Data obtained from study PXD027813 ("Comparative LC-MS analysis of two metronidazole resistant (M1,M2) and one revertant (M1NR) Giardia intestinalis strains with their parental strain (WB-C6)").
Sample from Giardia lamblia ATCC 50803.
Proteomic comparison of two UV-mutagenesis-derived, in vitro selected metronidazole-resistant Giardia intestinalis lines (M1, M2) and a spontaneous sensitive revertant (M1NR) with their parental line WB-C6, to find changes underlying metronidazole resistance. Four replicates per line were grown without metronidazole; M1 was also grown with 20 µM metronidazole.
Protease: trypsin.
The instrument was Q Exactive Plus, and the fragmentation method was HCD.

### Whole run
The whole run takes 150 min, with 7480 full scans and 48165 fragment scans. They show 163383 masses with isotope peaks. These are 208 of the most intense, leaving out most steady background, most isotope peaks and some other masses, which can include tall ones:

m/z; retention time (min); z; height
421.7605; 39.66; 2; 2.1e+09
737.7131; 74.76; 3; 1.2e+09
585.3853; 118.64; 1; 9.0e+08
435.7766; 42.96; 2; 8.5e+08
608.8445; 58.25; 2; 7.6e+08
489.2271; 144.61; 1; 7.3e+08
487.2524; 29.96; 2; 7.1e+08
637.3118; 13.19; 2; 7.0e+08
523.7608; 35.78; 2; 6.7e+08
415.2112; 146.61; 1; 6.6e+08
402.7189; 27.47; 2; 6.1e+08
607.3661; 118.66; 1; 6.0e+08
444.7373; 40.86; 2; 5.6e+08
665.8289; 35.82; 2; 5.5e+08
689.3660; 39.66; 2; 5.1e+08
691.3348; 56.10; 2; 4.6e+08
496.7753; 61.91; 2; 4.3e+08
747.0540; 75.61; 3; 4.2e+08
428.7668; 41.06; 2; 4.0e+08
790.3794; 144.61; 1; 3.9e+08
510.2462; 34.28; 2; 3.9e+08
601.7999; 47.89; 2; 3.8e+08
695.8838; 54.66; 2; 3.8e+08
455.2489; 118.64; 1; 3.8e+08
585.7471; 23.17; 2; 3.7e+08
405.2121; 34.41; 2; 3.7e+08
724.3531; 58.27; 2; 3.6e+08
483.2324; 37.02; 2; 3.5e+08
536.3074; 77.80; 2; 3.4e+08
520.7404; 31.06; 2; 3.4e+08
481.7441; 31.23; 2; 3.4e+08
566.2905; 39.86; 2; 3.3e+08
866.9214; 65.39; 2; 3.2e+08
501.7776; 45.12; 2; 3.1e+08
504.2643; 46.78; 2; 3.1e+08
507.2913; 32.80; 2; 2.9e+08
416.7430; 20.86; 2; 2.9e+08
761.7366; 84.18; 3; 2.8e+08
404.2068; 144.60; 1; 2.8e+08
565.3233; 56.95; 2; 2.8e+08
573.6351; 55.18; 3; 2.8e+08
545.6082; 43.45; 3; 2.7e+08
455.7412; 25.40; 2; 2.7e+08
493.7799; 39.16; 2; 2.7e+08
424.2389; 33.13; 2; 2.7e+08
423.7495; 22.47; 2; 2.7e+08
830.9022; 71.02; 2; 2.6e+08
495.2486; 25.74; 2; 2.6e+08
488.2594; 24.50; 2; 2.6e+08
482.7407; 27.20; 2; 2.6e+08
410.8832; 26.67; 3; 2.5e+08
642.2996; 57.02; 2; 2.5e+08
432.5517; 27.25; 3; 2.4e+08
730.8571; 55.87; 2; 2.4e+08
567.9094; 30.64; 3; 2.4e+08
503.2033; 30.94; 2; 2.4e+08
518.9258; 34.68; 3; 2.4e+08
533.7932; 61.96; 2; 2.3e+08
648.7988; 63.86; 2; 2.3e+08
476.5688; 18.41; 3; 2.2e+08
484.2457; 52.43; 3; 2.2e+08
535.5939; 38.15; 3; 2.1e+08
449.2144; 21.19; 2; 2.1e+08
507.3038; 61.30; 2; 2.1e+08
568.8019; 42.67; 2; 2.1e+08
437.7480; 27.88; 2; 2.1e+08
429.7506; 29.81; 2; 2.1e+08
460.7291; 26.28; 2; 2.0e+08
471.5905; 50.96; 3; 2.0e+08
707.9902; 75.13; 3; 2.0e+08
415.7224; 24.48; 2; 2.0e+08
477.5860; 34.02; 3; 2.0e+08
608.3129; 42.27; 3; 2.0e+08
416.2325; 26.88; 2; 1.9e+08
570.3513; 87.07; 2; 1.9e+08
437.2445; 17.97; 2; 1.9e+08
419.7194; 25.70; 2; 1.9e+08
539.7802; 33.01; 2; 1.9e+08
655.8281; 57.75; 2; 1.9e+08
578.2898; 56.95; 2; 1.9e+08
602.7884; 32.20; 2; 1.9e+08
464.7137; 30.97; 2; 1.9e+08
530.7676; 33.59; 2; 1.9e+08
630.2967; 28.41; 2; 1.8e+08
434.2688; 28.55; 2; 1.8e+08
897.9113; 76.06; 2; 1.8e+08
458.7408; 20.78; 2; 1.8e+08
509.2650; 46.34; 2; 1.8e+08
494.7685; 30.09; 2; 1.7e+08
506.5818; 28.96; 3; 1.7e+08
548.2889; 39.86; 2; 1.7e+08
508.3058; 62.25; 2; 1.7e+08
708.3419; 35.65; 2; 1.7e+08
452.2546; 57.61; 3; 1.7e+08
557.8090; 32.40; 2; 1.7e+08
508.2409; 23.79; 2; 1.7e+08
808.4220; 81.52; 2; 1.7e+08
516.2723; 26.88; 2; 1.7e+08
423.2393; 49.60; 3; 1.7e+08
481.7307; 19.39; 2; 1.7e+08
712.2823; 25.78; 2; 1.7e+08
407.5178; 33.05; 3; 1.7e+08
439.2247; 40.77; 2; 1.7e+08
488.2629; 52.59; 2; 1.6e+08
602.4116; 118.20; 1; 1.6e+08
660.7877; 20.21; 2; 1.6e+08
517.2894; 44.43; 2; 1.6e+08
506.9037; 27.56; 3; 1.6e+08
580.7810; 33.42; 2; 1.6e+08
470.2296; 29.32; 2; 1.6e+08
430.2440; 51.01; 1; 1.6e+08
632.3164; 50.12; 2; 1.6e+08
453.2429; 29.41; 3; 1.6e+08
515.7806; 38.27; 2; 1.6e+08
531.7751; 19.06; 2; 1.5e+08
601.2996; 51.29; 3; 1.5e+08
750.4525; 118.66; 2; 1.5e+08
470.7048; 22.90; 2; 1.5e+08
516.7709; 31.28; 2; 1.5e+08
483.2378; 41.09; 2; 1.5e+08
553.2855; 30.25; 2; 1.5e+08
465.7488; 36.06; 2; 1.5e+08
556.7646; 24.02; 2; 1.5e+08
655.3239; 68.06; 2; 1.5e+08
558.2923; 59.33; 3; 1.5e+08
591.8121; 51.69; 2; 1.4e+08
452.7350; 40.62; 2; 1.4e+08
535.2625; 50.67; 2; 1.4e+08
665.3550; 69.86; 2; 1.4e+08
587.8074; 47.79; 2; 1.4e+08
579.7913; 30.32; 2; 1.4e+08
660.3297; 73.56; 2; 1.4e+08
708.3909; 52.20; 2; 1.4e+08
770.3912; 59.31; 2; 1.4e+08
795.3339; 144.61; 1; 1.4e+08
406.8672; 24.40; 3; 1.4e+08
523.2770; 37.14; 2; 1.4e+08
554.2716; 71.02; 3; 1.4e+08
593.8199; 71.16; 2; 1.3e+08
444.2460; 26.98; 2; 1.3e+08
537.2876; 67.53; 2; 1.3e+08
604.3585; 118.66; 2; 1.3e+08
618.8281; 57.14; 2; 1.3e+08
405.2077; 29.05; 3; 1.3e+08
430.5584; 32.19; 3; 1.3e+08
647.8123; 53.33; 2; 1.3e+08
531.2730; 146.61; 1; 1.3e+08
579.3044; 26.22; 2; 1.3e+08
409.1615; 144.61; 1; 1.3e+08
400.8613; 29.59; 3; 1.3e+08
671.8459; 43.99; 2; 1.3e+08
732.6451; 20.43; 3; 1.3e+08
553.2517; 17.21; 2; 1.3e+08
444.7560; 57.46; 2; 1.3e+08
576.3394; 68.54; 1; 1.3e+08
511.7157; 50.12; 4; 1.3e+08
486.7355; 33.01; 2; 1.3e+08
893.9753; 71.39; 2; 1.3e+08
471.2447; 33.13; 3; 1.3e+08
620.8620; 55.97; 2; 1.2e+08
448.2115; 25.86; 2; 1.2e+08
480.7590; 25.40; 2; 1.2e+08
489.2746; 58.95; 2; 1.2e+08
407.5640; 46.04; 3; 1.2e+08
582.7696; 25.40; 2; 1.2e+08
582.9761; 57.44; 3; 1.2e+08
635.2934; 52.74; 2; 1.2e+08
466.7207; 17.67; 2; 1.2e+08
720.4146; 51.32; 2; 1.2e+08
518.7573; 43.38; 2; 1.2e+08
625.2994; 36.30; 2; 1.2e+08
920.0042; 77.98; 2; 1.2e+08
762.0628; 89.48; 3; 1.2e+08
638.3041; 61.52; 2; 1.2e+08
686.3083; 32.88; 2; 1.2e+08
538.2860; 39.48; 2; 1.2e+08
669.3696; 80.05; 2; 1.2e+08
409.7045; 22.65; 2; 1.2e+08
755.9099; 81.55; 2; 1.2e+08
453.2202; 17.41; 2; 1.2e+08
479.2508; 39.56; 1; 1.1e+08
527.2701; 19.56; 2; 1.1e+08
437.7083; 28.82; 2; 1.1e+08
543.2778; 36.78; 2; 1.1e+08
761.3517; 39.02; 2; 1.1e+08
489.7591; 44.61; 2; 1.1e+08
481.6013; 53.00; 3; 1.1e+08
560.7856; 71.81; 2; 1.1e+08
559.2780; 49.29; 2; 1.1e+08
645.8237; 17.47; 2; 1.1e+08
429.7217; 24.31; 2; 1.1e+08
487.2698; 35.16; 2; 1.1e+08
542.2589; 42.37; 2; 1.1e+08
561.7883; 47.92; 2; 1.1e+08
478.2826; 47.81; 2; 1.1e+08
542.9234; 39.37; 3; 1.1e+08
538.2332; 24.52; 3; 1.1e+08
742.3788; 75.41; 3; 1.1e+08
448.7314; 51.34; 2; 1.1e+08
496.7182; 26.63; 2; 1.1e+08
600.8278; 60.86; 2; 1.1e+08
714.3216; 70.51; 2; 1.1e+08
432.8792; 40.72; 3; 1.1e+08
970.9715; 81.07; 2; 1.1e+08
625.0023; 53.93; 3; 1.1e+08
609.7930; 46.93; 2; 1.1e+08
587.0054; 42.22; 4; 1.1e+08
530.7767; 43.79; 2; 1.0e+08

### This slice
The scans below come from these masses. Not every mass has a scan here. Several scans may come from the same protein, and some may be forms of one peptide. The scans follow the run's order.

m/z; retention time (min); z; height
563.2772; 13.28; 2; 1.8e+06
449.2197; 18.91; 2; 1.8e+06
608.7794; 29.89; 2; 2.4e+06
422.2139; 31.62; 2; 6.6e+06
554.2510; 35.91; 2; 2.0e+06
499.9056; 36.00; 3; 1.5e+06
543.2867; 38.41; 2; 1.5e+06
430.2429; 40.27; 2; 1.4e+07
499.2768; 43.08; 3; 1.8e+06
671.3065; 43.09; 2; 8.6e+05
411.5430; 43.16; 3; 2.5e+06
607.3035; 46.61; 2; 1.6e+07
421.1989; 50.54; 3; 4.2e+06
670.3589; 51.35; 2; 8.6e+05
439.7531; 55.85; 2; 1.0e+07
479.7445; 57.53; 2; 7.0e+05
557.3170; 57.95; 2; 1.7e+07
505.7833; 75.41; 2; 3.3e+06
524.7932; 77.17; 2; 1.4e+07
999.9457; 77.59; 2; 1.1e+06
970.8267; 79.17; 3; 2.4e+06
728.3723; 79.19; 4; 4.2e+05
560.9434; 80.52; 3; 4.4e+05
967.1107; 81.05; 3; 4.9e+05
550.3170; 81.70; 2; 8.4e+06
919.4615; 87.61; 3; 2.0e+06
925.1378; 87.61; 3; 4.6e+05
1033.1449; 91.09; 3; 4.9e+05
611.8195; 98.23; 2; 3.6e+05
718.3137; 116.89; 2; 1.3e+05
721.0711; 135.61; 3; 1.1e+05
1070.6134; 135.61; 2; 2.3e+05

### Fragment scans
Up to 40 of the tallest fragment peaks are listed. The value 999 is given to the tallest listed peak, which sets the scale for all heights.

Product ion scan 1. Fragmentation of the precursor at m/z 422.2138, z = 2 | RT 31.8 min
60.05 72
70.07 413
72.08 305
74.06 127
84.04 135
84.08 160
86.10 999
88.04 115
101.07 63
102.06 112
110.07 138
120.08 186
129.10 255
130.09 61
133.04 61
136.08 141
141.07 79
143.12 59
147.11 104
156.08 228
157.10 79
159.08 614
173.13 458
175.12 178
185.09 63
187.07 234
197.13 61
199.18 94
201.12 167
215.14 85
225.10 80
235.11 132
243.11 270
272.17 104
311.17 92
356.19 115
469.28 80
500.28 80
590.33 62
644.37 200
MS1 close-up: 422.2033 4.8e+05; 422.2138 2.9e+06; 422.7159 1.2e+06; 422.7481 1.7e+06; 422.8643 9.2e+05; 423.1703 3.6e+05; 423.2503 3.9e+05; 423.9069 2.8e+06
ID: DASTIISH (confident)
Source protein: FYVE zinc finger domain-containing protein (GL50803_0016653, A8BDZ8)
Peak labels:
60.05 72 S immonium
70.07 413 ?
72.08 305 ?
74.06 127 T immonium
84.04 135 ?
84.08 160 ?
86.10 999 L/I immonium
88.04 115 a1
101.07 63 ?
102.06 112 ?
110.07 138 H immonium
120.08 186 ?
129.10 255 ?
130.09 61 ?
133.04 61 ?
136.08 141 ?
141.07 79 ?
143.12 59 ?
147.11 104 ?
156.08 228 y1
157.10 79 ?
159.08 614 a2
173.13 458 IS-28 internal
175.12 178 ?
185.09 63 ?
187.07 234 b2
197.13 61 TI-18 internal
199.18 94 ?
201.12 167 IS internal
215.14 85 TI internal
225.10 80 y2-18
235.11 132 ?
243.11 270 y2
272.17 104 ?
311.17 92 ?
356.19 115 y3
469.28 80 y4
500.28 80 ?
590.33 62 ?
644.37 200 ?

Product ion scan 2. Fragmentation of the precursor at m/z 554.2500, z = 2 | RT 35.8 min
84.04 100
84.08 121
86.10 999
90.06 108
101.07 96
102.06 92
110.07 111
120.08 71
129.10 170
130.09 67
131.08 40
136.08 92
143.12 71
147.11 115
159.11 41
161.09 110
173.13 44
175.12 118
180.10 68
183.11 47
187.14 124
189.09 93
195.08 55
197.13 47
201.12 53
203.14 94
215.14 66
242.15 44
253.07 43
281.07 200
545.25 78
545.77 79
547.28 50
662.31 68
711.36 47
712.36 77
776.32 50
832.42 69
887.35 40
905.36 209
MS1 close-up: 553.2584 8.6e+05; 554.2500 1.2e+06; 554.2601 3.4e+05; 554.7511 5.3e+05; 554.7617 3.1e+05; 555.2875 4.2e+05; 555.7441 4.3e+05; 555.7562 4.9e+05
ID: TSSFHSEELA (probable)
Source protein: FYVE zinc finger domain-containing protein (GL50803_0016653, A8BDZ8)
Peak labels:
84.04 100 E-18 immonium
84.08 121 ?
86.10 999 L/I immonium
90.06 108 y1
101.07 96 ?
102.06 92 E immonium
110.07 111 H immonium
120.08 71 F immonium
129.10 170 ?
130.09 67 ?
131.08 40 ?
136.08 92 ?
143.12 71 ?
147.11 115 ?
159.11 41 ?
161.09 110 a2
173.13 44 ?
175.12 118 ?
180.10 68 ?
183.11 47 ?
187.14 124 ?
189.09 93 b2
195.08 55 ?
197.13 47 ?
201.12 53 ?
203.14 94 y2
215.14 66 ?
242.15 44 ?
253.07 43 ?
281.07 200 ?
545.25 78 precursor-18^2
545.77 79 ?
547.28 50 ?
662.31 68 ?
711.36 47 ?
712.36 77 ?
776.32 50 b7
832.42 69 ?
887.35 40 b8-18
905.36 209 b8

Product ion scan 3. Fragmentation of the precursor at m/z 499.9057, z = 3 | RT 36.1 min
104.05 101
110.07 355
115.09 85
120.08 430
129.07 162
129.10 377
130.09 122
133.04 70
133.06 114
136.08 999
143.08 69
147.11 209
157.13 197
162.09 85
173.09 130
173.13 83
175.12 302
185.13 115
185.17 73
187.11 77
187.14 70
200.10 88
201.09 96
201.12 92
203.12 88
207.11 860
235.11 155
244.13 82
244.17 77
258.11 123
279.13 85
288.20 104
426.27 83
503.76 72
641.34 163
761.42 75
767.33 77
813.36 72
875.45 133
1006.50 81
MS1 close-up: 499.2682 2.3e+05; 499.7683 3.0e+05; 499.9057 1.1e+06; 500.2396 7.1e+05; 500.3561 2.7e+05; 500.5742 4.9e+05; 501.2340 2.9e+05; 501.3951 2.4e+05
ID: YAGAEMNETDLKR (likely)
Source protein: FYVE zinc finger domain-containing protein (GL50803_0016653, A8BDZ8), if the peptide is right
Peak labels:
104.05 101 M immonium
110.07 355 ?
115.09 85 ?
120.08 430 ?
129.07 162 AG internal
129.10 377 ?
130.09 122 ?
133.04 70 ?
133.06 114 ?
136.08 999 Y immonium
143.08 69 ?
147.11 209 ?
157.13 197 ?
162.09 85 ?
173.09 130 AE-28 internal
173.13 83 ?
175.12 302 y1
185.13 115 ?
185.17 73 ?
187.11 77 ?
187.14 70 ?
200.10 88 AGA internal
201.09 96 AE internal
201.12 92 ?
203.12 88 ?
207.11 860 a2
235.11 155 b2
244.13 82 ?
244.17 77 ?
258.11 123 GAE internal
279.13 85 ?
288.20 104 ?
426.27 83 ?
503.76 72 y8^2
641.34 163 ?
761.42 75 y6
767.33 77 ?
813.36 72 ?
875.45 133 y7
1006.50 81 y8

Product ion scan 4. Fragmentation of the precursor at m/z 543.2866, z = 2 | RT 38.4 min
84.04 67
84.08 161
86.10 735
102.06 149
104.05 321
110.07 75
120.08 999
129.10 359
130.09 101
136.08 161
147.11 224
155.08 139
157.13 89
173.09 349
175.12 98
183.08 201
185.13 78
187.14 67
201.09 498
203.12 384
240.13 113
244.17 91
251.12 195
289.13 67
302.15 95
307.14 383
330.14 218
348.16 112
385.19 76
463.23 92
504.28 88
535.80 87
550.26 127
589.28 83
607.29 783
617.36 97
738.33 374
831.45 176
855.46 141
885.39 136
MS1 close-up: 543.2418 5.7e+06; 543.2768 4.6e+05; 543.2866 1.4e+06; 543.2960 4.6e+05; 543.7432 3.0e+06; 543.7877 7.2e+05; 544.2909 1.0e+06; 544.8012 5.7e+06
ID: MVDTHEILK (possible)
Source protein: FYVE zinc finger domain-containing protein (GL50803_0016653, A8BDZ8), if the peptide is right
Peak labels:
84.04 67 E-18 immonium
84.08 161 K-17 immonium
86.10 735 L/I immonium
102.06 149 E immonium
104.05 321 M immonium
110.07 75 H immonium
120.08 999 ?
129.10 359 y1-18
130.09 101 y1-17
136.08 161 ?
147.11 224 y1
155.08 139 ?
157.13 89 ?
173.09 349 ?
175.12 98 ?
183.08 201 ?
185.13 78 ?
187.14 67 ?
201.09 498 ?
203.12 384 a2
240.13 113 ?
244.17 91 ?
251.12 195 ?
289.13 67 ?
302.15 95 ?
307.14 383 ?
330.14 218 ?
348.16 112 ?
385.19 76 ?
463.23 92 ?
504.28 88 ?
535.80 87 ?
550.26 127 ?
589.28 83 ?
607.29 783 ?
617.36 97 ?
738.33 374 ?
831.45 176 ?
855.46 141 y7
885.39 136 ?

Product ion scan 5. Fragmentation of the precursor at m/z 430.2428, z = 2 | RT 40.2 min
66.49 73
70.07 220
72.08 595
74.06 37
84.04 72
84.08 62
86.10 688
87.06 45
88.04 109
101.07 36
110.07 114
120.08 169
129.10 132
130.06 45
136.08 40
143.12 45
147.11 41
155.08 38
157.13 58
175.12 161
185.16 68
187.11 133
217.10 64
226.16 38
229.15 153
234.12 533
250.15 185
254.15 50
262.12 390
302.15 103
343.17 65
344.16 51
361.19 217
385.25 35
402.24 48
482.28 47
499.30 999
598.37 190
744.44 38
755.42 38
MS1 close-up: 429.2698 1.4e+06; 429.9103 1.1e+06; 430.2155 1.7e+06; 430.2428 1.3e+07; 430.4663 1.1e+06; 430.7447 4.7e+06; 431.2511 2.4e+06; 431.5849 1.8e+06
ID: NFVPGVAR (probable)
Source protein: FYVE zinc finger domain-containing protein (GL50803_0016653, A8BDZ8)
Peak labels:
66.49 73 ?
70.07 220 P immonium
72.08 595 V immonium
74.06 37 ?
84.04 72 ?
84.08 62 ?
86.10 688 ?
87.06 45 a1
88.04 109 ?
101.07 36 ?
110.07 114 ?
120.08 169 F immonium
129.10 132 ?
130.06 45 ?
136.08 40 ?
143.12 45 ?
147.11 41 ?
155.08 38 PG internal
157.13 58 ?
175.12 161 y1
185.16 68 ?
187.11 133 ?
217.10 64 ?
226.16 38 ?
229.15 153 ?
234.12 533 a2
250.15 185 y5^2
254.15 50 VPG internal
262.12 390 b2
302.15 103 ?
343.17 65 b3-18
344.16 51 b3-17
361.19 217 b3
385.25 35 ?
402.24 48 y4
482.28 47 y5-17
499.30 999 y5
598.37 190 y6
744.44 38 ?
755.42 38 ?

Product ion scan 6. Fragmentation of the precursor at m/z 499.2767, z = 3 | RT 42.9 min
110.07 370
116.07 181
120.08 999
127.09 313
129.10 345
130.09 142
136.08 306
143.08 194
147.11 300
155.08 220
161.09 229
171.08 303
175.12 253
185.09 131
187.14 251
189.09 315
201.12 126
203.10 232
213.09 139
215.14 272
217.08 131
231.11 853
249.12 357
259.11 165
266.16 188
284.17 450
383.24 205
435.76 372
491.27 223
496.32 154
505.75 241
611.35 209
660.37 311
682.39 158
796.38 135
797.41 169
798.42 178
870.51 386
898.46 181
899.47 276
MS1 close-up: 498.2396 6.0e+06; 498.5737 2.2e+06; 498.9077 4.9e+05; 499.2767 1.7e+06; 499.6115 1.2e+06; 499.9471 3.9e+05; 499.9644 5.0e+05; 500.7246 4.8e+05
ID: GPQTIEPIEEVKR (likely)
Source protein: FYVE zinc finger domain-containing protein (GL50803_0016653, A8BDZ8), if the peptide is right
Peak labels:
110.07 370 ?
116.07 181 ?
120.08 999 ?
127.09 313 a2
129.10 345 ?
130.09 142 ?
136.08 306 ?
143.08 194 ?
147.11 300 ?
155.08 220 b2
161.09 229 ?
171.08 303 ?
175.12 253 y1
185.09 131 ?
187.14 251 ?
189.09 315 ?
201.12 126 ?
203.10 232 ?
213.09 139 ?
215.14 272 ?
217.08 131 ?
231.11 853 ?
249.12 357 ?
259.11 165 ?
266.16 188 ?
284.17 450 ?
383.24 205 ?
435.76 372 y7^2
491.27 223 y8-18^2
496.32 154 ?
505.75 241 ?
611.35 209 ?
660.37 311 y5
682.39 158 ?
796.38 135 ?
797.41 169 ?
798.42 178 ?
870.51 386 y7
898.46 181 ?
899.47 276 ?

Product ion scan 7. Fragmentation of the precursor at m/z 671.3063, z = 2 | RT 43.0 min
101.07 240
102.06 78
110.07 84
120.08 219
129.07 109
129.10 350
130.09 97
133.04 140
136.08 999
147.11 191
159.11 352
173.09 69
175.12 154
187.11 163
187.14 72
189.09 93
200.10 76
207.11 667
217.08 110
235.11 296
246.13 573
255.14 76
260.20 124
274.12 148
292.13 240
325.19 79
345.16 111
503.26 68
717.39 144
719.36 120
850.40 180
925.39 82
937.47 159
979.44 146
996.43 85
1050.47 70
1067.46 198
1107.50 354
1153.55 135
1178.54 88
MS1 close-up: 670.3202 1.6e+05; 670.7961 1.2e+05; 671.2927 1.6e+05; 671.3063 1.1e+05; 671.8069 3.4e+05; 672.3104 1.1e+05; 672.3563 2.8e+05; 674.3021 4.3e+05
ID: YAGAEMNETDLK (confident)
Source protein: FYVE zinc finger domain-containing protein (GL50803_0016653, A8BDZ8)
Peak labels:
101.07 240 AG-28 internal
102.06 78 E immonium
110.07 84 ?
120.08 219 ?
129.07 109 AG internal
129.10 350 y1-18
130.09 97 y1-17
133.04 140 ?
136.08 999 Y immonium
147.11 191 y1
159.11 352 ?
173.09 69 ?
175.12 154 ?
187.11 163 ?
187.14 72 ?
189.09 93 TD-28 internal
200.10 76 AGA internal
207.11 667 a2
217.08 110 TD internal
235.11 296 b2
246.13 573 ?
255.14 76 ?
260.20 124 y2
274.12 148 ?
292.13 240 b3
325.19 79 ?
345.16 111 b4-18
503.26 68 ?
717.39 144 ?
719.36 120 y6
850.40 180 y7
925.39 82 ?
937.47 159 ?
979.44 146 y8
996.43 85 ?
1050.47 70 y9
1067.46 198 ?
1107.50 354 y10
1153.55 135 ?
1178.54 88 y11

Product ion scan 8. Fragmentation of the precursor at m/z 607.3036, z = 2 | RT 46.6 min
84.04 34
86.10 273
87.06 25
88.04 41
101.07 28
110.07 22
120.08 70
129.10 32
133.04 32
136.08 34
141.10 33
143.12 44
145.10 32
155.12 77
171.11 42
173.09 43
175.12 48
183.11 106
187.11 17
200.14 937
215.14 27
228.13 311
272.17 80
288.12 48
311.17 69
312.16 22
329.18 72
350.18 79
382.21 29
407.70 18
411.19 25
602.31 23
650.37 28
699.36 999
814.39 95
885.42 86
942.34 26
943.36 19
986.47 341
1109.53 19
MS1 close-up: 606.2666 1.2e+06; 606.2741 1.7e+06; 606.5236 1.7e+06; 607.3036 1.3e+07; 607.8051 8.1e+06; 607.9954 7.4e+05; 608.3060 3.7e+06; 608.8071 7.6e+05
ID: NITADPGC[Carbamidomethyl]IPR (confident)
Source protein: FYVE zinc finger domain-containing protein (GL50803_0016653, A8BDZ8)
Peak labels:
84.04 34 ?
86.10 273 L/I immonium
87.06 25 a1
88.04 41 D immonium
101.07 28 ?
110.07 22 ?
120.08 70 ?
129.10 32 ?
133.04 32 C(cam) immonium
136.08 34 ?
141.10 33 ?
143.12 44 ?
145.10 32 TA-28 internal
155.12 77 ?
171.11 42 ?
173.09 43 TA internal
175.12 48 y1
183.11 106 ?
187.11 17 ?
200.14 937 a2
215.14 27 IT internal
228.13 311 b2
272.17 80 y2
288.12 48 TAD internal
311.17 69 b3-18
312.16 22 b3-17
329.18 72 b3
350.18 79 y6^2
382.21 29 b4-18
407.70 18 y7^2
411.19 25 ?
602.31 23 y5
650.37 28 ?
699.36 999 y6
814.39 95 y7
885.42 86 y8
942.34 26 ?
943.36 19 ?
986.47 341 y9
1109.53 19 ?

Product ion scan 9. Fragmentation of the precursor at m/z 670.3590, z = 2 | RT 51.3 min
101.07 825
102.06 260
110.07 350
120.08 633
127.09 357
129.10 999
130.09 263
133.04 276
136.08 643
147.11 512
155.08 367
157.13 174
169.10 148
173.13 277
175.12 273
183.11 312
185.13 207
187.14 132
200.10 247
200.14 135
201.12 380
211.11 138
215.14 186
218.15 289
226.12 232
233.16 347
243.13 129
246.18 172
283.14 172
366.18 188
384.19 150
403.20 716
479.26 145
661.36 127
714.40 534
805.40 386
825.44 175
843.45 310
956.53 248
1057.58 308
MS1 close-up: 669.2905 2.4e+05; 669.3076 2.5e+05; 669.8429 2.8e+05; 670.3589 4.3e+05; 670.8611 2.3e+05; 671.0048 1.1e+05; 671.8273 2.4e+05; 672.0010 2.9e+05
ID: GPQTIEPIEEVK (confident)
Source protein: FYVE zinc finger domain-containing protein (GL50803_0016653, A8BDZ8)
Peak labels:
101.07 825 Q immonium
102.06 260 E immonium
110.07 350 ?
120.08 633 ?
127.09 357 a2
129.10 999 y1-18
130.09 263 y1-17
133.04 276 ?
136.08 643 ?
147.11 512 y1
155.08 367 b2
157.13 174 ?
169.10 148 ?
173.13 277 ?
175.12 273 ?
183.11 312 ?
185.13 207 ?
187.14 132 ?
200.10 247 ?
200.14 135 ?
201.12 380 ?
211.11 138 ?
215.14 186 ?
218.15 289 ?
226.12 232 ?
233.16 347 ?
243.13 129 ?
246.18 172 y2
283.14 172 b3
366.18 188 b4-18
384.19 150 b4
403.20 716 ?
479.26 145 b5-18
661.36 127 precursor-18^2
714.40 534 y6
805.40 386 ?
825.44 175 y7-18
843.45 310 y7
956.53 248 y8
1057.58 308 y9

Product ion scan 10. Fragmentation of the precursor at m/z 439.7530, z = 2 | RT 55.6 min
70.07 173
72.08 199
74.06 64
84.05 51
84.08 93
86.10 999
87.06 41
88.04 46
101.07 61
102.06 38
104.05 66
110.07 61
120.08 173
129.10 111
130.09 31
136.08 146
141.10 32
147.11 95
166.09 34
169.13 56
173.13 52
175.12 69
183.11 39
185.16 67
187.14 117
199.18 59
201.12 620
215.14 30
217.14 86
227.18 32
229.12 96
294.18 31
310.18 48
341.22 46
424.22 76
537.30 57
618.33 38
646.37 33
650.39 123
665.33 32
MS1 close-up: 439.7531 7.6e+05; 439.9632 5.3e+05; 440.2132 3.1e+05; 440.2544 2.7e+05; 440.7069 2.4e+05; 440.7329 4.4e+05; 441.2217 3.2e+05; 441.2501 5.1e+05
ID: DILINYK (likely); DILLNYK (unlikely)
Source protein: FYVE zinc finger domain-containing protein (GL50803_0016653, A8BDZ8)
Peak labels (best match):
70.07 173 ?
72.08 199 ?
74.06 64 ?
84.05 51 ?
84.08 93 K-17 immonium
86.10 999 L/I immonium
87.06 41 N immonium
88.04 46 a1
101.07 61 ?
102.06 38 ?
104.05 66 ?
110.07 61 ?
120.08 173 ?
129.10 111 y1-18
130.09 31 y1-17
136.08 146 Y immonium
141.10 32 ?
147.11 95 y1
166.09 34 ?
169.13 56 ?
173.13 52 ?
175.12 69 ?
183.11 39 ?
185.16 67 ?
187.14 117 ?
199.18 59 IL-28 internal
201.12 620 a2
215.14 30 ?
217.14 86 ?
227.18 32 IL internal
229.12 96 b2
294.18 31 ?
310.18 48 y2
341.22 46 LIN internal
424.22 76 y3
537.30 57 y4
618.33 38 ?
646.37 33 ?
650.39 123 y5
665.33 32 ?

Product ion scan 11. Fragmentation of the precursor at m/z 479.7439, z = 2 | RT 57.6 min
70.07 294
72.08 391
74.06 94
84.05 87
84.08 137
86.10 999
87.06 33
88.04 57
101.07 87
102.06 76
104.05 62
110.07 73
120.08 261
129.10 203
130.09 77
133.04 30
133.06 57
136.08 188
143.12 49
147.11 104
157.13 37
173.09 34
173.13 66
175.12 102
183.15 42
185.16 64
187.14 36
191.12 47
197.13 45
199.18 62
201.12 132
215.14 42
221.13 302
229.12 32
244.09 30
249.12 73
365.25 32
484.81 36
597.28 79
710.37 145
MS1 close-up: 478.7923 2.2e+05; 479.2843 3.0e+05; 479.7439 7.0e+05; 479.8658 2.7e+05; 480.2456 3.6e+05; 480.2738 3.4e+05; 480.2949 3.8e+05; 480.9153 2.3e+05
ID: TFLMQYR (unlikely)
Source protein: FYVE zinc finger domain-containing protein (GL50803_0016653, A8BDZ8), if the peptide is right
Peak labels:
70.07 294 ?
72.08 391 ?
74.06 94 a1
84.05 87 Q-17 immonium
84.08 137 ?
86.10 999 L/I immonium
87.06 33 ?
88.04 57 ?
101.07 87 Q immonium
102.06 76 ?
104.05 62 M immonium
110.07 73 ?
120.08 261 F immonium
129.10 203 ?
130.09 77 ?
133.04 30 ?
133.06 57 ?
136.08 188 Y immonium
143.12 49 ?
147.11 104 ?
157.13 37 ?
173.09 34 ?
173.13 66 ?
175.12 102 y1
183.15 42 ?
185.16 64 ?
187.14 36 ?
191.12 47 ?
197.13 45 ?
199.18 62 ?
201.12 132 ?
215.14 42 ?
221.13 302 a2
229.12 32 ?
244.09 30 ?
249.12 73 b2
365.25 32 ?
484.81 36 ?
597.28 79 y4
710.37 145 y5

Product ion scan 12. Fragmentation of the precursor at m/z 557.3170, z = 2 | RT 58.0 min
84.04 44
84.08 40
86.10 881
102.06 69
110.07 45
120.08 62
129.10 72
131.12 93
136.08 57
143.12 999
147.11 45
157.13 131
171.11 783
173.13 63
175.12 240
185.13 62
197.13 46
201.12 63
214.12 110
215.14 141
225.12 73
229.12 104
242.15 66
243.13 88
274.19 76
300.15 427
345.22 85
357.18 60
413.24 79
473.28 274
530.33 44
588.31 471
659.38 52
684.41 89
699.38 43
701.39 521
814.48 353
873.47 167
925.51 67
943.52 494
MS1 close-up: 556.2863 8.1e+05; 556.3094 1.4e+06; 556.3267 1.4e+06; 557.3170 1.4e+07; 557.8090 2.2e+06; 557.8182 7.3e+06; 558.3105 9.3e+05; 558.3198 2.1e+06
ID: AVELLDQAVR (confident)
Source protein: FYVE zinc finger domain-containing protein (GL50803_0016653, A8BDZ8)
Peak labels:
84.04 44 E-18 immonium
84.08 40 ?
86.10 881 L/I immonium
102.06 69 E immonium
110.07 45 ?
120.08 62 ?
129.10 72 ?
131.12 93 ?
136.08 57 ?
143.12 999 a2
147.11 45 ?
157.13 131 ?
171.11 783 b2
173.13 63 ?
175.12 240 y1
185.13 62 ?
197.13 46 ?
201.12 63 VE-28 internal
214.12 110 ?
215.14 141 EL-28 internal
225.12 73 EL-18 internal
229.12 104 VE internal
242.15 66 ?
243.13 88 EL internal
274.19 76 y2
300.15 427 b3
345.22 85 y3
357.18 60 LDQ internal
413.24 79 b4
473.28 274 y4
530.33 44 ?
588.31 471 y5
659.38 52 ?
684.41 89 ?
699.38 43 ?
701.39 521 y6
814.48 353 y7
873.47 167 ?
925.51 67 y8-18
943.52 494 y8

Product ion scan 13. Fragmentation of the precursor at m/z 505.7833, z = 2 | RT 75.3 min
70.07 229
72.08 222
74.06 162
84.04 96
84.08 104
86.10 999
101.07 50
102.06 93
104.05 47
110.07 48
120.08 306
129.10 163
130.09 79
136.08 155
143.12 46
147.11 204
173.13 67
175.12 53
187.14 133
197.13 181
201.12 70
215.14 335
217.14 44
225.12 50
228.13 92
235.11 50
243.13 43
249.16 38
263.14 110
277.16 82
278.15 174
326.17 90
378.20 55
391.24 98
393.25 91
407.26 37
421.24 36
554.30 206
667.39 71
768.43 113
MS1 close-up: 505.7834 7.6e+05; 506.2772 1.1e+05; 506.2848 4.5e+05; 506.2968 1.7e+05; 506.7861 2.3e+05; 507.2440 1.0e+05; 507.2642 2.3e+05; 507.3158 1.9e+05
ID: ELTLYLMK (confident)
Source protein: FYVE zinc finger domain-containing protein (GL50803_0016653, A8BDZ8)
Peak labels:
70.07 229 ?
72.08 222 ?
74.06 162 T immonium
84.04 96 E-18 immonium
84.08 104 K-17 immonium
86.10 999 L/I immonium
101.07 50 ?
102.06 93 a1
104.05 47 M immonium
110.07 48 ?
120.08 306 ?
129.10 163 y1-18
130.09 79 y1-17
136.08 155 Y immonium
143.12 46 ?
147.11 204 y1
173.13 67 ?
175.12 53 ?
187.14 133 ?
197.13 181 ?
201.12 70 ?
215.14 335 a2
217.14 44 ?
225.12 50 b2-18
228.13 92 ?
235.11 50 ?
243.13 43 b2
249.16 38 LY-28 internal
263.14 110 ?
277.16 82 LY internal
278.15 174 y2
326.17 90 b3-18
378.20 55 TLY internal
391.24 98 y3
393.25 91 ?
407.26 37 ?
421.24 36 ?
554.30 206 y4
667.39 71 y5
768.43 113 y6

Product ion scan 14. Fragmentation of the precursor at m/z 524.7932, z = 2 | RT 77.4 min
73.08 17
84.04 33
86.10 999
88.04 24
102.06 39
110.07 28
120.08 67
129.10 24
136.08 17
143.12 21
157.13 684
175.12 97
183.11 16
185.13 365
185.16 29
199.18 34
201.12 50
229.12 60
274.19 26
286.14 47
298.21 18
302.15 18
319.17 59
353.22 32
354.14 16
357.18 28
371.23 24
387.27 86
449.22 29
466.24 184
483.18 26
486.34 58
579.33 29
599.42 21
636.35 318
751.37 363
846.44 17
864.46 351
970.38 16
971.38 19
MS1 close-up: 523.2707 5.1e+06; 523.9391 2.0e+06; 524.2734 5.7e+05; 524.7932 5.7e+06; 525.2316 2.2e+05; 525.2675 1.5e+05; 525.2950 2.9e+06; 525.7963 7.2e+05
ID: AIIDGIFGSR (confident)
Source protein: FYVE zinc finger domain-containing protein (GL50803_0016653, A8BDZ8)
Peak labels:
73.08 17 ?
84.04 33 ?
86.10 999 L/I immonium
88.04 24 D immonium
102.06 39 ?
110.07 28 ?
120.08 67 F immonium
129.10 24 ?
136.08 17 ?
143.12 21 ?
157.13 684 a2
175.12 97 y1
183.11 16 ?
185.13 365 b2
185.16 29 ?
199.18 34 ?
201.12 50 ID-28 internal
229.12 60 ID internal
274.19 26 ?
286.14 47 IDG internal
298.21 18 b3
302.15 18 y3-17
319.17 59 y3
353.22 32 ?
354.14 16 ?
357.18 28 ?
371.23 24 ?
387.27 86 ?
449.22 29 y4-17
466.24 184 y4
483.18 26 ?
486.34 58 ?
579.33 29 y5
599.42 21 ?
636.35 318 y6
751.37 363 y7
846.44 17 y8-18
864.46 351 y8
970.38 16 ?
971.38 19 ?
Looks chimeric with: DTHELEEDLVLVR/3 at m/z 523.27, with y2 274.19, b3 354.14, y3 387.27, b4 483.18, y4 486.34, y5 599.42

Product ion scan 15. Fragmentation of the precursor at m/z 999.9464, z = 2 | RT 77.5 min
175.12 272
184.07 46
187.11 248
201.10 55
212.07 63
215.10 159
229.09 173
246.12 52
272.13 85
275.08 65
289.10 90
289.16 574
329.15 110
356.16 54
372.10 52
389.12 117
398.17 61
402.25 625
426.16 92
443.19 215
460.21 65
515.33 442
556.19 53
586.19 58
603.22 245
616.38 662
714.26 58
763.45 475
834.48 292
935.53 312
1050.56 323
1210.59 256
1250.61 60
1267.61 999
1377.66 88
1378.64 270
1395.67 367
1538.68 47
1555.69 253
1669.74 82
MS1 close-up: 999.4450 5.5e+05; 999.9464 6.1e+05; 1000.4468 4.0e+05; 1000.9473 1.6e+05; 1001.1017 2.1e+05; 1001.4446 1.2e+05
ID: DVNNC[Carbamidomethyl]QGC[Carbamidomethyl]DTAFTLLNR selected as M+1 (confident)
Source protein: FYVE zinc finger domain-containing protein (GL50803_0016653, A8BDZ8)
Peak labels:
175.12 272 y1
184.07 46 ?
187.11 248 a2
201.10 55 NN-28 internal
212.07 63 ?
215.10 159 b2
229.09 173 NN internal
246.12 52 ?
272.13 85 y2-17
275.08 65 NC[Carbamidomethyl] internal
289.10 90 C[Carbamidomethyl]Q internal
289.16 574 y2
329.15 110 b3
356.16 54 ?
372.10 52 ?
389.12 117 NNC[Carbamidomethyl] internal
398.17 61 ?
402.25 625 y3
426.16 92 b4-17
443.19 215 b4
460.21 65 ?
515.33 442 y4
556.19 53 ?
586.19 58 b5-17
603.22 245 b5
616.38 662 y5
714.26 58 b6-17
763.45 475 y6
834.48 292 y7
935.53 312 y8
1050.56 323 y9
1210.59 256 y10
1250.61 60 ?
1267.61 999 y11
1377.66 88 y12-18
1378.64 270 y12-17
1395.67 367 y12
1538.68 47 y13-17
1555.69 253 y13
1669.74 82 y14

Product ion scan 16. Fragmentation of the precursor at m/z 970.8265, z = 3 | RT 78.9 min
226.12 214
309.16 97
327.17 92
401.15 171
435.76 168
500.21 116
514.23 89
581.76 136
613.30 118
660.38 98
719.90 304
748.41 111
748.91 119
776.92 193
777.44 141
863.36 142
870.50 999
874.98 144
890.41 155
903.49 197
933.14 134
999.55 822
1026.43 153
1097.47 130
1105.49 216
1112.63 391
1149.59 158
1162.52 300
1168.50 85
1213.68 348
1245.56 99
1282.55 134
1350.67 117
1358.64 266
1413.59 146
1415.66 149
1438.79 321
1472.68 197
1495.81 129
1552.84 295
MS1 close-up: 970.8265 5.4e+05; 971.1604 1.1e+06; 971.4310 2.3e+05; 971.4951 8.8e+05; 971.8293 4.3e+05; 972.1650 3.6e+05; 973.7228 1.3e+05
ID: IPGMDVGGYSQGPVGGPQTIEPIEEVKR (confident)
Source protein: FYVE zinc finger domain-containing protein (GL50803_0016653, A8BDZ8)
Peak labels:
226.12 214 PQ internal
309.16 97 ?
327.17 92 ?
401.15 171 PGMD internal
435.76 168 y7^2
500.21 116 ?
514.23 89 b5
581.76 136 ?
613.30 118 b6
660.38 98 y5
719.90 304 y12^2
748.41 111 y13^2
748.91 119 y13^2 13C
776.92 193 y14^2
777.44 141 ?
863.36 142 ?
870.50 999 y7
874.98 144 y16^2
890.41 155 b9
903.49 197 y17^2
933.14 134 y27^3
999.55 822 y8
1026.43 153 ?
1097.47 130 ?
1105.49 216 b11
1112.63 391 y9
1149.59 158 y22^2
1162.52 300 b12
1168.50 85 ?
1213.68 348 y10
1245.56 99 ?
1282.55 134 ?
1350.67 117 y26^2
1358.64 266 b14
1413.59 146 ?
1415.66 149 b15
1438.79 321 y12
1472.68 197 b16
1495.81 129 y13
1552.84 295 y14

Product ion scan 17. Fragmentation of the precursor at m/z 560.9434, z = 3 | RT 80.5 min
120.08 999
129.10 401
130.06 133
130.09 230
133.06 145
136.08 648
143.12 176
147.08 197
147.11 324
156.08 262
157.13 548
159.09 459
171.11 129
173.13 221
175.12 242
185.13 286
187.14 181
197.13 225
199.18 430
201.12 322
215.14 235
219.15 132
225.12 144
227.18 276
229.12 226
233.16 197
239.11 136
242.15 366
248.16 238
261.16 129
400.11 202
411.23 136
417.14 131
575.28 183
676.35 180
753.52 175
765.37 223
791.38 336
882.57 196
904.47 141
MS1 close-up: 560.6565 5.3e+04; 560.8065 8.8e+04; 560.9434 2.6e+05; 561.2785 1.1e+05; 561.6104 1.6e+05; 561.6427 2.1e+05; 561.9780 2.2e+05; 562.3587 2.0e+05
ID: ALGC[Carbamidomethyl]FVELDEEAVTK (confident)
Source protein: FYVE zinc finger domain-containing protein (GL50803_0016653, A8BDZ8)
Peak labels:
120.08 999 F immonium
129.10 401 y1-18
130.06 133 ?
130.09 230 y1-17
133.06 145 ?
136.08 648 ?
143.12 176 ?
147.08 197 ?
147.11 324 y1
156.08 262 ?
157.13 548 a2
159.09 459 ?
171.11 129 ?
173.13 221 ?
175.12 242 ?
185.13 286 b2
187.14 181 ?
197.13 225 ?
199.18 430 ?
201.12 322 y4-17^2
215.14 235 ?
219.15 132 ?
225.12 144 ?
227.18 276 ?
229.12 226 ?
233.16 197 ?
239.11 136 ?
242.15 366 b3
248.16 238 y2
261.16 129 ?
400.11 202 ?
411.23 136 ?
417.14 131 ?
575.28 183 ?
676.35 180 y6
753.52 175 ?
765.37 223 ?
791.38 336 y7
882.57 196 ?
904.47 141 y8

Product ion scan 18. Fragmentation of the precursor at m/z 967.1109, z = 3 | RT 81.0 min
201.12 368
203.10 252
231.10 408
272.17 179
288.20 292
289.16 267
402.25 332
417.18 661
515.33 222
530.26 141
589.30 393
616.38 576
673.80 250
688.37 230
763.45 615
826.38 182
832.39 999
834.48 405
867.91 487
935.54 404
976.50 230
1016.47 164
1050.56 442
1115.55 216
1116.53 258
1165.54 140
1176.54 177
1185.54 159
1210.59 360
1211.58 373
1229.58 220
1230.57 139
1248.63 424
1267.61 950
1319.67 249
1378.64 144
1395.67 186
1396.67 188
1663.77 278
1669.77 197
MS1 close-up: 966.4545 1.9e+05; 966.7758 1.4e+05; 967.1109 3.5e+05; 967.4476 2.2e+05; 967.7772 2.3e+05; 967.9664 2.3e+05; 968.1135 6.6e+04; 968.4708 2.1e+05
ID: TEWIQDKDVNNC[Carbamidomethyl]QGC[Carbamidomethyl]DTAFTLLNR selected as M+1 (confident)
Source protein: FYVE zinc finger domain-containing protein (GL50803_0016653, A8BDZ8)
Peak labels:
201.12 368 ?
203.10 252 a2
231.10 408 b2
272.17 179 ?
288.20 292 ?
289.16 267 y2
402.25 332 y3
417.18 661 b3
515.33 222 y4
530.26 141 b4
589.30 393 ?
616.38 576 y5
673.80 250 ?
688.37 230 ?
763.45 615 y6
826.38 182 ?
832.39 999 ?
834.48 405 y7
867.91 487 ?
935.54 404 y8
976.50 230 ?
1016.47 164 b8
1050.56 442 y9
1115.55 216 b9
1116.53 258 ?
1165.54 140 ?
1176.54 177 ?
1185.54 159 ?
1210.59 360 y10
1211.58 373 b10-18
1229.58 220 b10
1230.57 139 ?
1248.63 424 ?
1267.61 950 y11
1319.67 249 ?
1378.64 144 y12-17
1395.67 186 y12
1396.67 188 y12 13C
1663.77 278 ?
1669.77 197 ?

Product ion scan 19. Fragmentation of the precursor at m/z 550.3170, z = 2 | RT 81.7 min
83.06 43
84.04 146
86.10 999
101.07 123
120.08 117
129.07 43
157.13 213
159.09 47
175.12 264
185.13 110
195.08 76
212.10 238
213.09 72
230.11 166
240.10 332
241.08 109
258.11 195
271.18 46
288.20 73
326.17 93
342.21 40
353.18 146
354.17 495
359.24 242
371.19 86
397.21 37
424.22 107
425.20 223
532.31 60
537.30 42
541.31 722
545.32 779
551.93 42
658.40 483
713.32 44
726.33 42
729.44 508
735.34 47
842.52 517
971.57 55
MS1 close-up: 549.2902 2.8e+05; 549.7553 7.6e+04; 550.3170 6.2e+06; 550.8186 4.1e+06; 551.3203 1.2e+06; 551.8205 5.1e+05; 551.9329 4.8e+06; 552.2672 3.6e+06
ID: QELAIWALR (confident)
Source protein: FYVE zinc finger domain-containing protein (GL50803_0016653, A8BDZ8)
Peak labels:
83.06 43 ?
84.04 146 E-18 immonium
86.10 999 L/I immonium
101.07 123 a1
120.08 117 ?
129.07 43 ?
157.13 213 LA-28 internal
159.09 47 W immonium
175.12 264 y1
185.13 110 LA internal
195.08 76 ?
212.10 238 ?
213.09 72 ?
230.11 166 a2
240.10 332 b2-18
241.08 109 b2-17
258.11 195 b2
271.18 46 y2-17
288.20 73 y2
326.17 93 ?
342.21 40 y3-17
353.18 146 b3-18
354.17 495 b3-17
359.24 242 y3
371.19 86 b3
397.21 37 ?
424.22 107 b4-18
425.20 223 b4-17
532.31 60 ?
537.30 42 b5-18
541.31 722 precursor-18^2
545.32 779 y4
551.93 42 ?
658.40 483 y5
713.32 44 ?
726.33 42 ?
729.44 508 y6
735.34 47 ?
842.52 517 y7
971.57 55 y8

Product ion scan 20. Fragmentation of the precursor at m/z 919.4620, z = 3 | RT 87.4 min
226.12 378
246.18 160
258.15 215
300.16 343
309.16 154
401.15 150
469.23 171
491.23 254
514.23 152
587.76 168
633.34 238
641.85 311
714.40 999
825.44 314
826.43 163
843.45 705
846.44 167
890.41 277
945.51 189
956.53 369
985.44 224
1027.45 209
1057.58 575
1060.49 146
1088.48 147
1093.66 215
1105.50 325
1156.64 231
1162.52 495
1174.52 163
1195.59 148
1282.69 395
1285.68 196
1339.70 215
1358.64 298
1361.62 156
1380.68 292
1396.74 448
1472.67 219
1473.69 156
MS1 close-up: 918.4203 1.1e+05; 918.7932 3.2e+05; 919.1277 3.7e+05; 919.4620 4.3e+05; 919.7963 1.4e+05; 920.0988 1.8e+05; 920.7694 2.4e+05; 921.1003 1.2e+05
ID: IPGMDVGGYSQGPVGGPQTIEPIEEVK selected as M+2 (probable)
Source protein: FYVE zinc finger domain-containing protein (GL50803_0016653, A8BDZ8)
Peak labels:
226.12 378 PQ internal
246.18 160 y2
258.15 215 ?
300.16 343 ?
309.16 154 ?
401.15 150 PGMD internal
469.23 171 EPIE internal
491.23 254 ?
514.23 152 b5
587.76 168 ?
633.34 238 y11-17^2
641.85 311 y11^2
714.40 999 y6
825.44 314 y16^2
826.43 163 ?
843.45 705 y7
846.44 167 ?
890.41 277 b9
945.51 189 ?
956.53 369 y8
985.44 224 ?
1027.45 209 ?
1057.58 575 y9
1060.49 146 ?
1088.48 147 b11-17
1093.66 215 ?
1105.50 325 b11
1156.64 231 ?
1162.52 495 b12
1174.52 163 ?
1195.59 148 ?
1282.69 395 y11
1285.68 196 ?
1339.70 215 y12
1358.64 298 b14
1361.62 156 ?
1380.68 292 ?
1396.74 448 y13
1472.67 219 ?
1473.69 156 ?

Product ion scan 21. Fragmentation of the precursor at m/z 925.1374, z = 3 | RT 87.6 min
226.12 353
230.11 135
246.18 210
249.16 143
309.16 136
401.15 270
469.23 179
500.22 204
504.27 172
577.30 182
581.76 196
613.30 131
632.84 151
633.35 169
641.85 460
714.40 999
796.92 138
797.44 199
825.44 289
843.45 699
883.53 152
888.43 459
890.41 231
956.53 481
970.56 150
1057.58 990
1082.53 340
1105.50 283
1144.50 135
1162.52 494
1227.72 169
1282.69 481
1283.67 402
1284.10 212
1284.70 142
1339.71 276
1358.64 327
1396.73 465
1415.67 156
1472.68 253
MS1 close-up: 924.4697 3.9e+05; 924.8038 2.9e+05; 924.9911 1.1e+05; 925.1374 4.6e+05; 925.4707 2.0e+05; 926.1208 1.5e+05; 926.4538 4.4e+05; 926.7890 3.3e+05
ID: IPGMDVGGYSQGP[Oxidation]VGGPQTIEPIEEVK selected as M+3 (probable)
Source protein: FYVE zinc finger domain-containing protein (GL50803_0016653, A8BDZ8)
Peak labels:
226.12 353 PQ internal
230.11 135 QT internal
246.18 210 y2
249.16 143 ?
309.16 136 ?
401.15 270 PGMD internal
469.23 179 EPIE internal
500.22 204 PGMDV internal
504.27 172 y4
577.30 182 ?
581.76 196 ?
613.30 131 b6
632.84 151 y11-18^2
633.35 169 y11-18^2 13C
641.85 460 y11^2
714.40 999 y6
796.92 138 ?
797.44 199 ?
825.44 289 y7-18
843.45 699 y7
883.53 152 ?
888.43 459 ?
890.41 231 b9
956.53 481 y8
970.56 150 ?
1057.58 990 y9
1082.53 340 ?
1105.50 283 b11
1144.50 135 b12-18
1162.52 494 b12
1227.72 169 ?
1282.69 481 y11
1283.67 402 ?
1284.10 212 ?
1284.70 142 ?
1339.71 276 y12
1358.64 327 ?
1396.73 465 y13
1415.67 156 ?
1472.68 253 ?

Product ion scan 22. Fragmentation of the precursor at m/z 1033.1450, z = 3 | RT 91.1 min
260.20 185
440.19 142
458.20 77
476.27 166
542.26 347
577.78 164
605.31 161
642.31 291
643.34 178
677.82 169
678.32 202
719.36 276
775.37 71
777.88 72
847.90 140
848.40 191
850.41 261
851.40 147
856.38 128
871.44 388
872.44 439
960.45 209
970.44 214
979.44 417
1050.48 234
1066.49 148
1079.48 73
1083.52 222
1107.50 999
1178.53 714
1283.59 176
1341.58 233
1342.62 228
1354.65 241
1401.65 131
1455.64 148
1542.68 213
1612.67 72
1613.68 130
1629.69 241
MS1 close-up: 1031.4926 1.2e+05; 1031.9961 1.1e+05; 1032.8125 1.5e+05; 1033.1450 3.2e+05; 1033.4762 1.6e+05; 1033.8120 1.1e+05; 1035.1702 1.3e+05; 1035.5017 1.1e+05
ID: GGAGSQGQGGVNIAEALSSNYAGAEMNETDLK selected as M+1 (confident)
Source protein: FYVE zinc finger domain-containing protein (GL50803_0016653, A8BDZ8)
Peak labels:
260.20 185 y2
440.19 142 b6-18
458.20 77 b6
476.27 166 y4
542.26 347 ?
577.78 164 ?
605.31 161 y5
642.31 291 ?
643.34 178 ?
677.82 169 ?
678.32 202 ?
719.36 276 y6
775.37 71 ?
777.88 72 ?
847.90 140 ?
848.40 191 ?
850.41 261 y7
851.40 147 ?
856.38 128 b11
871.44 388 ?
872.44 439 ?
960.45 209 ?
970.44 214 b12
979.44 417 y8
1050.48 234 y9
1066.49 148 b13-17
1079.48 73 ?
1083.52 222 b13
1107.50 999 y10
1178.53 714 y11
1283.59 176 b15
1341.58 233 y12
1342.62 228 ?
1354.65 241 b16
1401.65 131 ?
1455.64 148 y13
1542.68 213 y14
1612.67 72 y15-17
1613.68 130 y15-17 13C
1629.69 241 y15

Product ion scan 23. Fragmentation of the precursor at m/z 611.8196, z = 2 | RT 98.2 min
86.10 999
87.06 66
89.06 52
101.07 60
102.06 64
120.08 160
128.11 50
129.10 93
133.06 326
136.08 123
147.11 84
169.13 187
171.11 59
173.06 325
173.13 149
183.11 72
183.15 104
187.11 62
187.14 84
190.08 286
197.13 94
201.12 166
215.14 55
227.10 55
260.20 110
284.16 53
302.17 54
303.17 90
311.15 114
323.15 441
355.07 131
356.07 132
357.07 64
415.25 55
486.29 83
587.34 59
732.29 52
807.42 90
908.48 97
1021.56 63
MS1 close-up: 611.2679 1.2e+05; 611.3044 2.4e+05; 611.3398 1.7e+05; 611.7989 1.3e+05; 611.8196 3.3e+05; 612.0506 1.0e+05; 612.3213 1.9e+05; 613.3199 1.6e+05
ID: ATGEFITSLIGN (possible)
Source protein: FYVE zinc finger domain-containing protein (GL50803_0016653, A8BDZ8), if the peptide is right
Peak labels:
86.10 999 L/I immonium
87.06 66 N immonium
89.06 52 ?
101.07 60 ?
102.06 64 E immonium
120.08 160 F immonium
128.11 50 ?
129.10 93 ?
133.06 326 y1
136.08 123 ?
147.11 84 ?
169.13 187 ?
171.11 59 ?
173.06 325 y2-17
173.13 149 ?
183.11 72 ?
183.15 104 ?
187.11 62 ?
187.14 84 ?
190.08 286 y2
197.13 94 ?
201.12 166 ?
215.14 55 ?
227.10 55 ?
260.20 110 ?
284.16 53 ITS-18 internal
302.17 54 ITS internal
303.17 90 y3
311.15 114 ?
323.15 441 ?
355.07 131 ?
356.07 132 ?
357.07 64 ?
415.25 55 ITSL internal
486.29 83 ?
587.34 59 ?
732.29 52 ?
807.42 90 ?
908.48 97 ?
1021.56 63 ?

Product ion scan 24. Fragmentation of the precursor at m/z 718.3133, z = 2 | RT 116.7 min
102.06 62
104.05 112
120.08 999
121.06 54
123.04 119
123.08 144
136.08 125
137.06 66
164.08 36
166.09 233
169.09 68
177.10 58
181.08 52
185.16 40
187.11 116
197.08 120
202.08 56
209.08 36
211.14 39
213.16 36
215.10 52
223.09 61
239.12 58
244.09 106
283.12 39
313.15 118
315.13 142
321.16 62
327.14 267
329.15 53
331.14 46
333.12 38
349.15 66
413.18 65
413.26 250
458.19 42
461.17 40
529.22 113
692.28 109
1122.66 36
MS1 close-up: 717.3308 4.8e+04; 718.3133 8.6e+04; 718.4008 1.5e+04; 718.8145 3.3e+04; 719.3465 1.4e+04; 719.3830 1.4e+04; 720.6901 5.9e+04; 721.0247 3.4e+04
ID: DVNEAYVMSGGFF (confident)
Source protein: FYVE zinc finger domain-containing protein (GL50803_0016653, A8BDZ8)
Peak labels:
102.06 62 E immonium
104.05 112 M immonium
120.08 999 F immonium
121.06 54 ?
123.04 119 ?
123.08 144 ?
136.08 125 Y immonium
137.06 66 ?
164.08 36 ?
166.09 233 y1
169.09 68 ?
177.10 58 ?
181.08 52 ?
185.16 40 ?
187.11 116 a2
197.08 120 ?
202.08 56 SGG internal
209.08 36 ?
211.14 39 ?
213.16 36 ?
215.10 52 b2
223.09 61 ?
239.12 58 ?
244.09 106 NE internal
283.12 39 ?
313.15 118 y2
315.13 142 NEA internal
321.16 62 ?
327.14 267 ?
329.15 53 b3
331.14 46 ?
333.12 38 MSGG internal
349.15 66 SGGF internal
413.18 65 ?
413.26 250 ?
458.19 42 b4
461.17 40 ?
529.22 113 b5
692.28 109 b6
1122.66 36 ?

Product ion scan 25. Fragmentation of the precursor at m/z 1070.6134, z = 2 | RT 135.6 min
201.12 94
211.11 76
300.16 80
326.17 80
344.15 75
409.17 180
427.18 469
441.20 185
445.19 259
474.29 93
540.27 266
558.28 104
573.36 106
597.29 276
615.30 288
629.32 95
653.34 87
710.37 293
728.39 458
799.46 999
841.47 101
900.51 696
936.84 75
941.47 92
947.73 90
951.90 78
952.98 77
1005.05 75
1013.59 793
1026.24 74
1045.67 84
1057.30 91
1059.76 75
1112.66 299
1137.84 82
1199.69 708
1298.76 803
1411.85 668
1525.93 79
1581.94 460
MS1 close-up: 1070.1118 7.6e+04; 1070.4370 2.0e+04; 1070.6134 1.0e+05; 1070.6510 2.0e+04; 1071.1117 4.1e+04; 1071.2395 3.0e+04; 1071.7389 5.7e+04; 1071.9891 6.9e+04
ID: EVDTIGIIVSVLTPEVDLVK selected as M+1 (confident)
Source protein: FYVE zinc finger domain-containing protein (GL50803_0016653, A8BDZ8)
Peak labels:
201.12 94 a2
211.11 76 b2-18
300.16 80 ?
326.17 80 PEV internal
344.15 75 b3
409.17 180 ?
427.18 469 b4-18
441.20 185 PEVD internal
445.19 259 b4
474.29 93 y4
540.27 266 b5-18
558.28 104 b5
573.36 106 y5
597.29 276 b6-18
615.30 288 b6
629.32 95 ?
653.34 87 ?
710.37 293 b7-18
728.39 458 b7
799.46 999 y7
841.47 101 b8
900.51 696 y8
936.84 75 ?
941.47 92 ?
947.73 90 ?
951.90 78 ?
952.98 77 ?
1005.05 75 ?
1013.59 793 y9
1026.24 74 ?
1045.67 84 ?
1057.30 91 ?
1059.76 75 ?
1112.66 299 y10
1137.84 82 ?
1199.69 708 y11
1298.76 803 y12
1411.85 668 y13
1525.93 79 ?
1581.94 460 y15

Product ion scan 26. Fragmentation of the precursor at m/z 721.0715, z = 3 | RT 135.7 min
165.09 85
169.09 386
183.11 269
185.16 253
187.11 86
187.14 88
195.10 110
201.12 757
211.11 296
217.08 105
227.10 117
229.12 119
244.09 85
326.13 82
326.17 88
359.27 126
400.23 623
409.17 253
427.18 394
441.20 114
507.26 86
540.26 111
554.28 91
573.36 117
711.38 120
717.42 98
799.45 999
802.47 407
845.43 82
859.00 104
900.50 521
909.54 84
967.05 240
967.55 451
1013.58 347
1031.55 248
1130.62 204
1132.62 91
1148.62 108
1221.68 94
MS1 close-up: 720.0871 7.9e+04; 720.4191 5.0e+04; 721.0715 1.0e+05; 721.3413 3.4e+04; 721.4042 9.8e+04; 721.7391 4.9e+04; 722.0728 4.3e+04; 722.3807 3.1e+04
ID: unknown

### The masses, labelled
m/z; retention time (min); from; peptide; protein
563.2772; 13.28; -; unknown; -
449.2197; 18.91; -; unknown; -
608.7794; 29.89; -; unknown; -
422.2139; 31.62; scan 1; DASTIISH; FYVE zinc finger domain-containing protein (A8BDZ8)
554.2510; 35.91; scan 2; TSSFHSEELA; FYVE zinc finger domain-containing protein (A8BDZ8)
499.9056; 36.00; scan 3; YAGAEMNETDLKR (uncertain); FYVE zinc finger domain-containing protein (A8BDZ8), if the peptide is right
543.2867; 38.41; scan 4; MVDTHEILK (only a guess); FYVE zinc finger domain-containing protein (A8BDZ8), if the peptide is right
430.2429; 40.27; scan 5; NFVPGVAR; FYVE zinc finger domain-containing protein (A8BDZ8)
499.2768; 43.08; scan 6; GPQTIEPIEEVKR (uncertain); FYVE zinc finger domain-containing protein (A8BDZ8), if the peptide is right
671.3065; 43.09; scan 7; YAGAEMNETDLK; FYVE zinc finger domain-containing protein (A8BDZ8)
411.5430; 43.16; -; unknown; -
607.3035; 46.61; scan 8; NITADPGC[Carbamidomethyl]IPR; FYVE zinc finger domain-containing protein (A8BDZ8)
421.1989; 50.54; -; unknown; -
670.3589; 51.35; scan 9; GPQTIEPIEEVK; FYVE zinc finger domain-containing protein (A8BDZ8)
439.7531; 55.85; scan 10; DILINYK (I or L uncertain); FYVE zinc finger domain-containing protein (A8BDZ8)
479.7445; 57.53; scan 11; TFLMQYR (only a guess); FYVE zinc finger domain-containing protein (A8BDZ8), if the peptide is right
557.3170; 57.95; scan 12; AVELLDQAVR; FYVE zinc finger domain-containing protein (A8BDZ8)
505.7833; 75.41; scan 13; ELTLYLMK; FYVE zinc finger domain-containing protein (A8BDZ8)
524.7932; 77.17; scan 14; AIIDGIFGSR; FYVE zinc finger domain-containing protein (A8BDZ8)
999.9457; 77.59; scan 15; DVNNC[Carbamidomethyl]QGC[Carbamidomethyl]DTAFTLLNR selected as M+1; FYVE zinc finger domain-containing protein (A8BDZ8)
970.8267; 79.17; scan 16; IPGMDVGGYSQGPVGGPQTIEPIEEVKR; FYVE zinc finger domain-containing protein (A8BDZ8)
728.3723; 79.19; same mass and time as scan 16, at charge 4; IPGMDVGGYSQGPVGGPQTIEPIEEVKR; FYVE zinc finger domain-containing protein (A8BDZ8)
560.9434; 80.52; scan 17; ALGC[Carbamidomethyl]FVELDEEAVTK; FYVE zinc finger domain-containing protein (A8BDZ8)
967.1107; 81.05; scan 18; TEWIQDKDVNNC[Carbamidomethyl]QGC[Carbamidomethyl]DTAFTLLNR selected as M+1; FYVE zinc finger domain-containing protein (A8BDZ8)
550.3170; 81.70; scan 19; QELAIWALR; FYVE zinc finger domain-containing protein (A8BDZ8)
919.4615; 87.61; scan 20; IPGMDVGGYSQGPVGGPQTIEPIEEVK selected as M+2; FYVE zinc finger domain-containing protein (A8BDZ8)
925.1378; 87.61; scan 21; IPGMDVGGYSQGP[Oxidation]VGGPQTIEPIEEVK selected as M+3; FYVE zinc finger domain-containing protein (A8BDZ8)
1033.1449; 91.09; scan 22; GGAGSQGQGGVNIAEALSSNYAGAEMNETDLK selected as M+1; FYVE zinc finger domain-containing protein (A8BDZ8)
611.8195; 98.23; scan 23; ATGEFITSLIGN (uncertain); FYVE zinc finger domain-containing protein (A8BDZ8), if the peptide is right
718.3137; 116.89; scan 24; DVNEAYVMSGGFF; FYVE zinc finger domain-containing protein (A8BDZ8)
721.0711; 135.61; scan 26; unknown; -
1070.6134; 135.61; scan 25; EVDTIGIIVSVLTPEVDLVK selected as M+1; FYVE zinc finger domain-containing protein (A8BDZ8)

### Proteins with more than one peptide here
- Scans 1, 2, 5, 7, 8, 9, 10, 12, 13, 14, 15, 16, 17, 18, 19, 20, 21, 22, 24 and 25: 19 peptides of FYVE zinc finger domain-containing protein (GL50803_0016653, A8BDZ8). These scans cover residues 178-205, 231-254, 359-368, 402-409, 434-473, 479-486, 566-572, 618-663, 751-782 and 981-990 of its 990 residues. Scans 3, 4, 6, 11 and 23 may belong here too.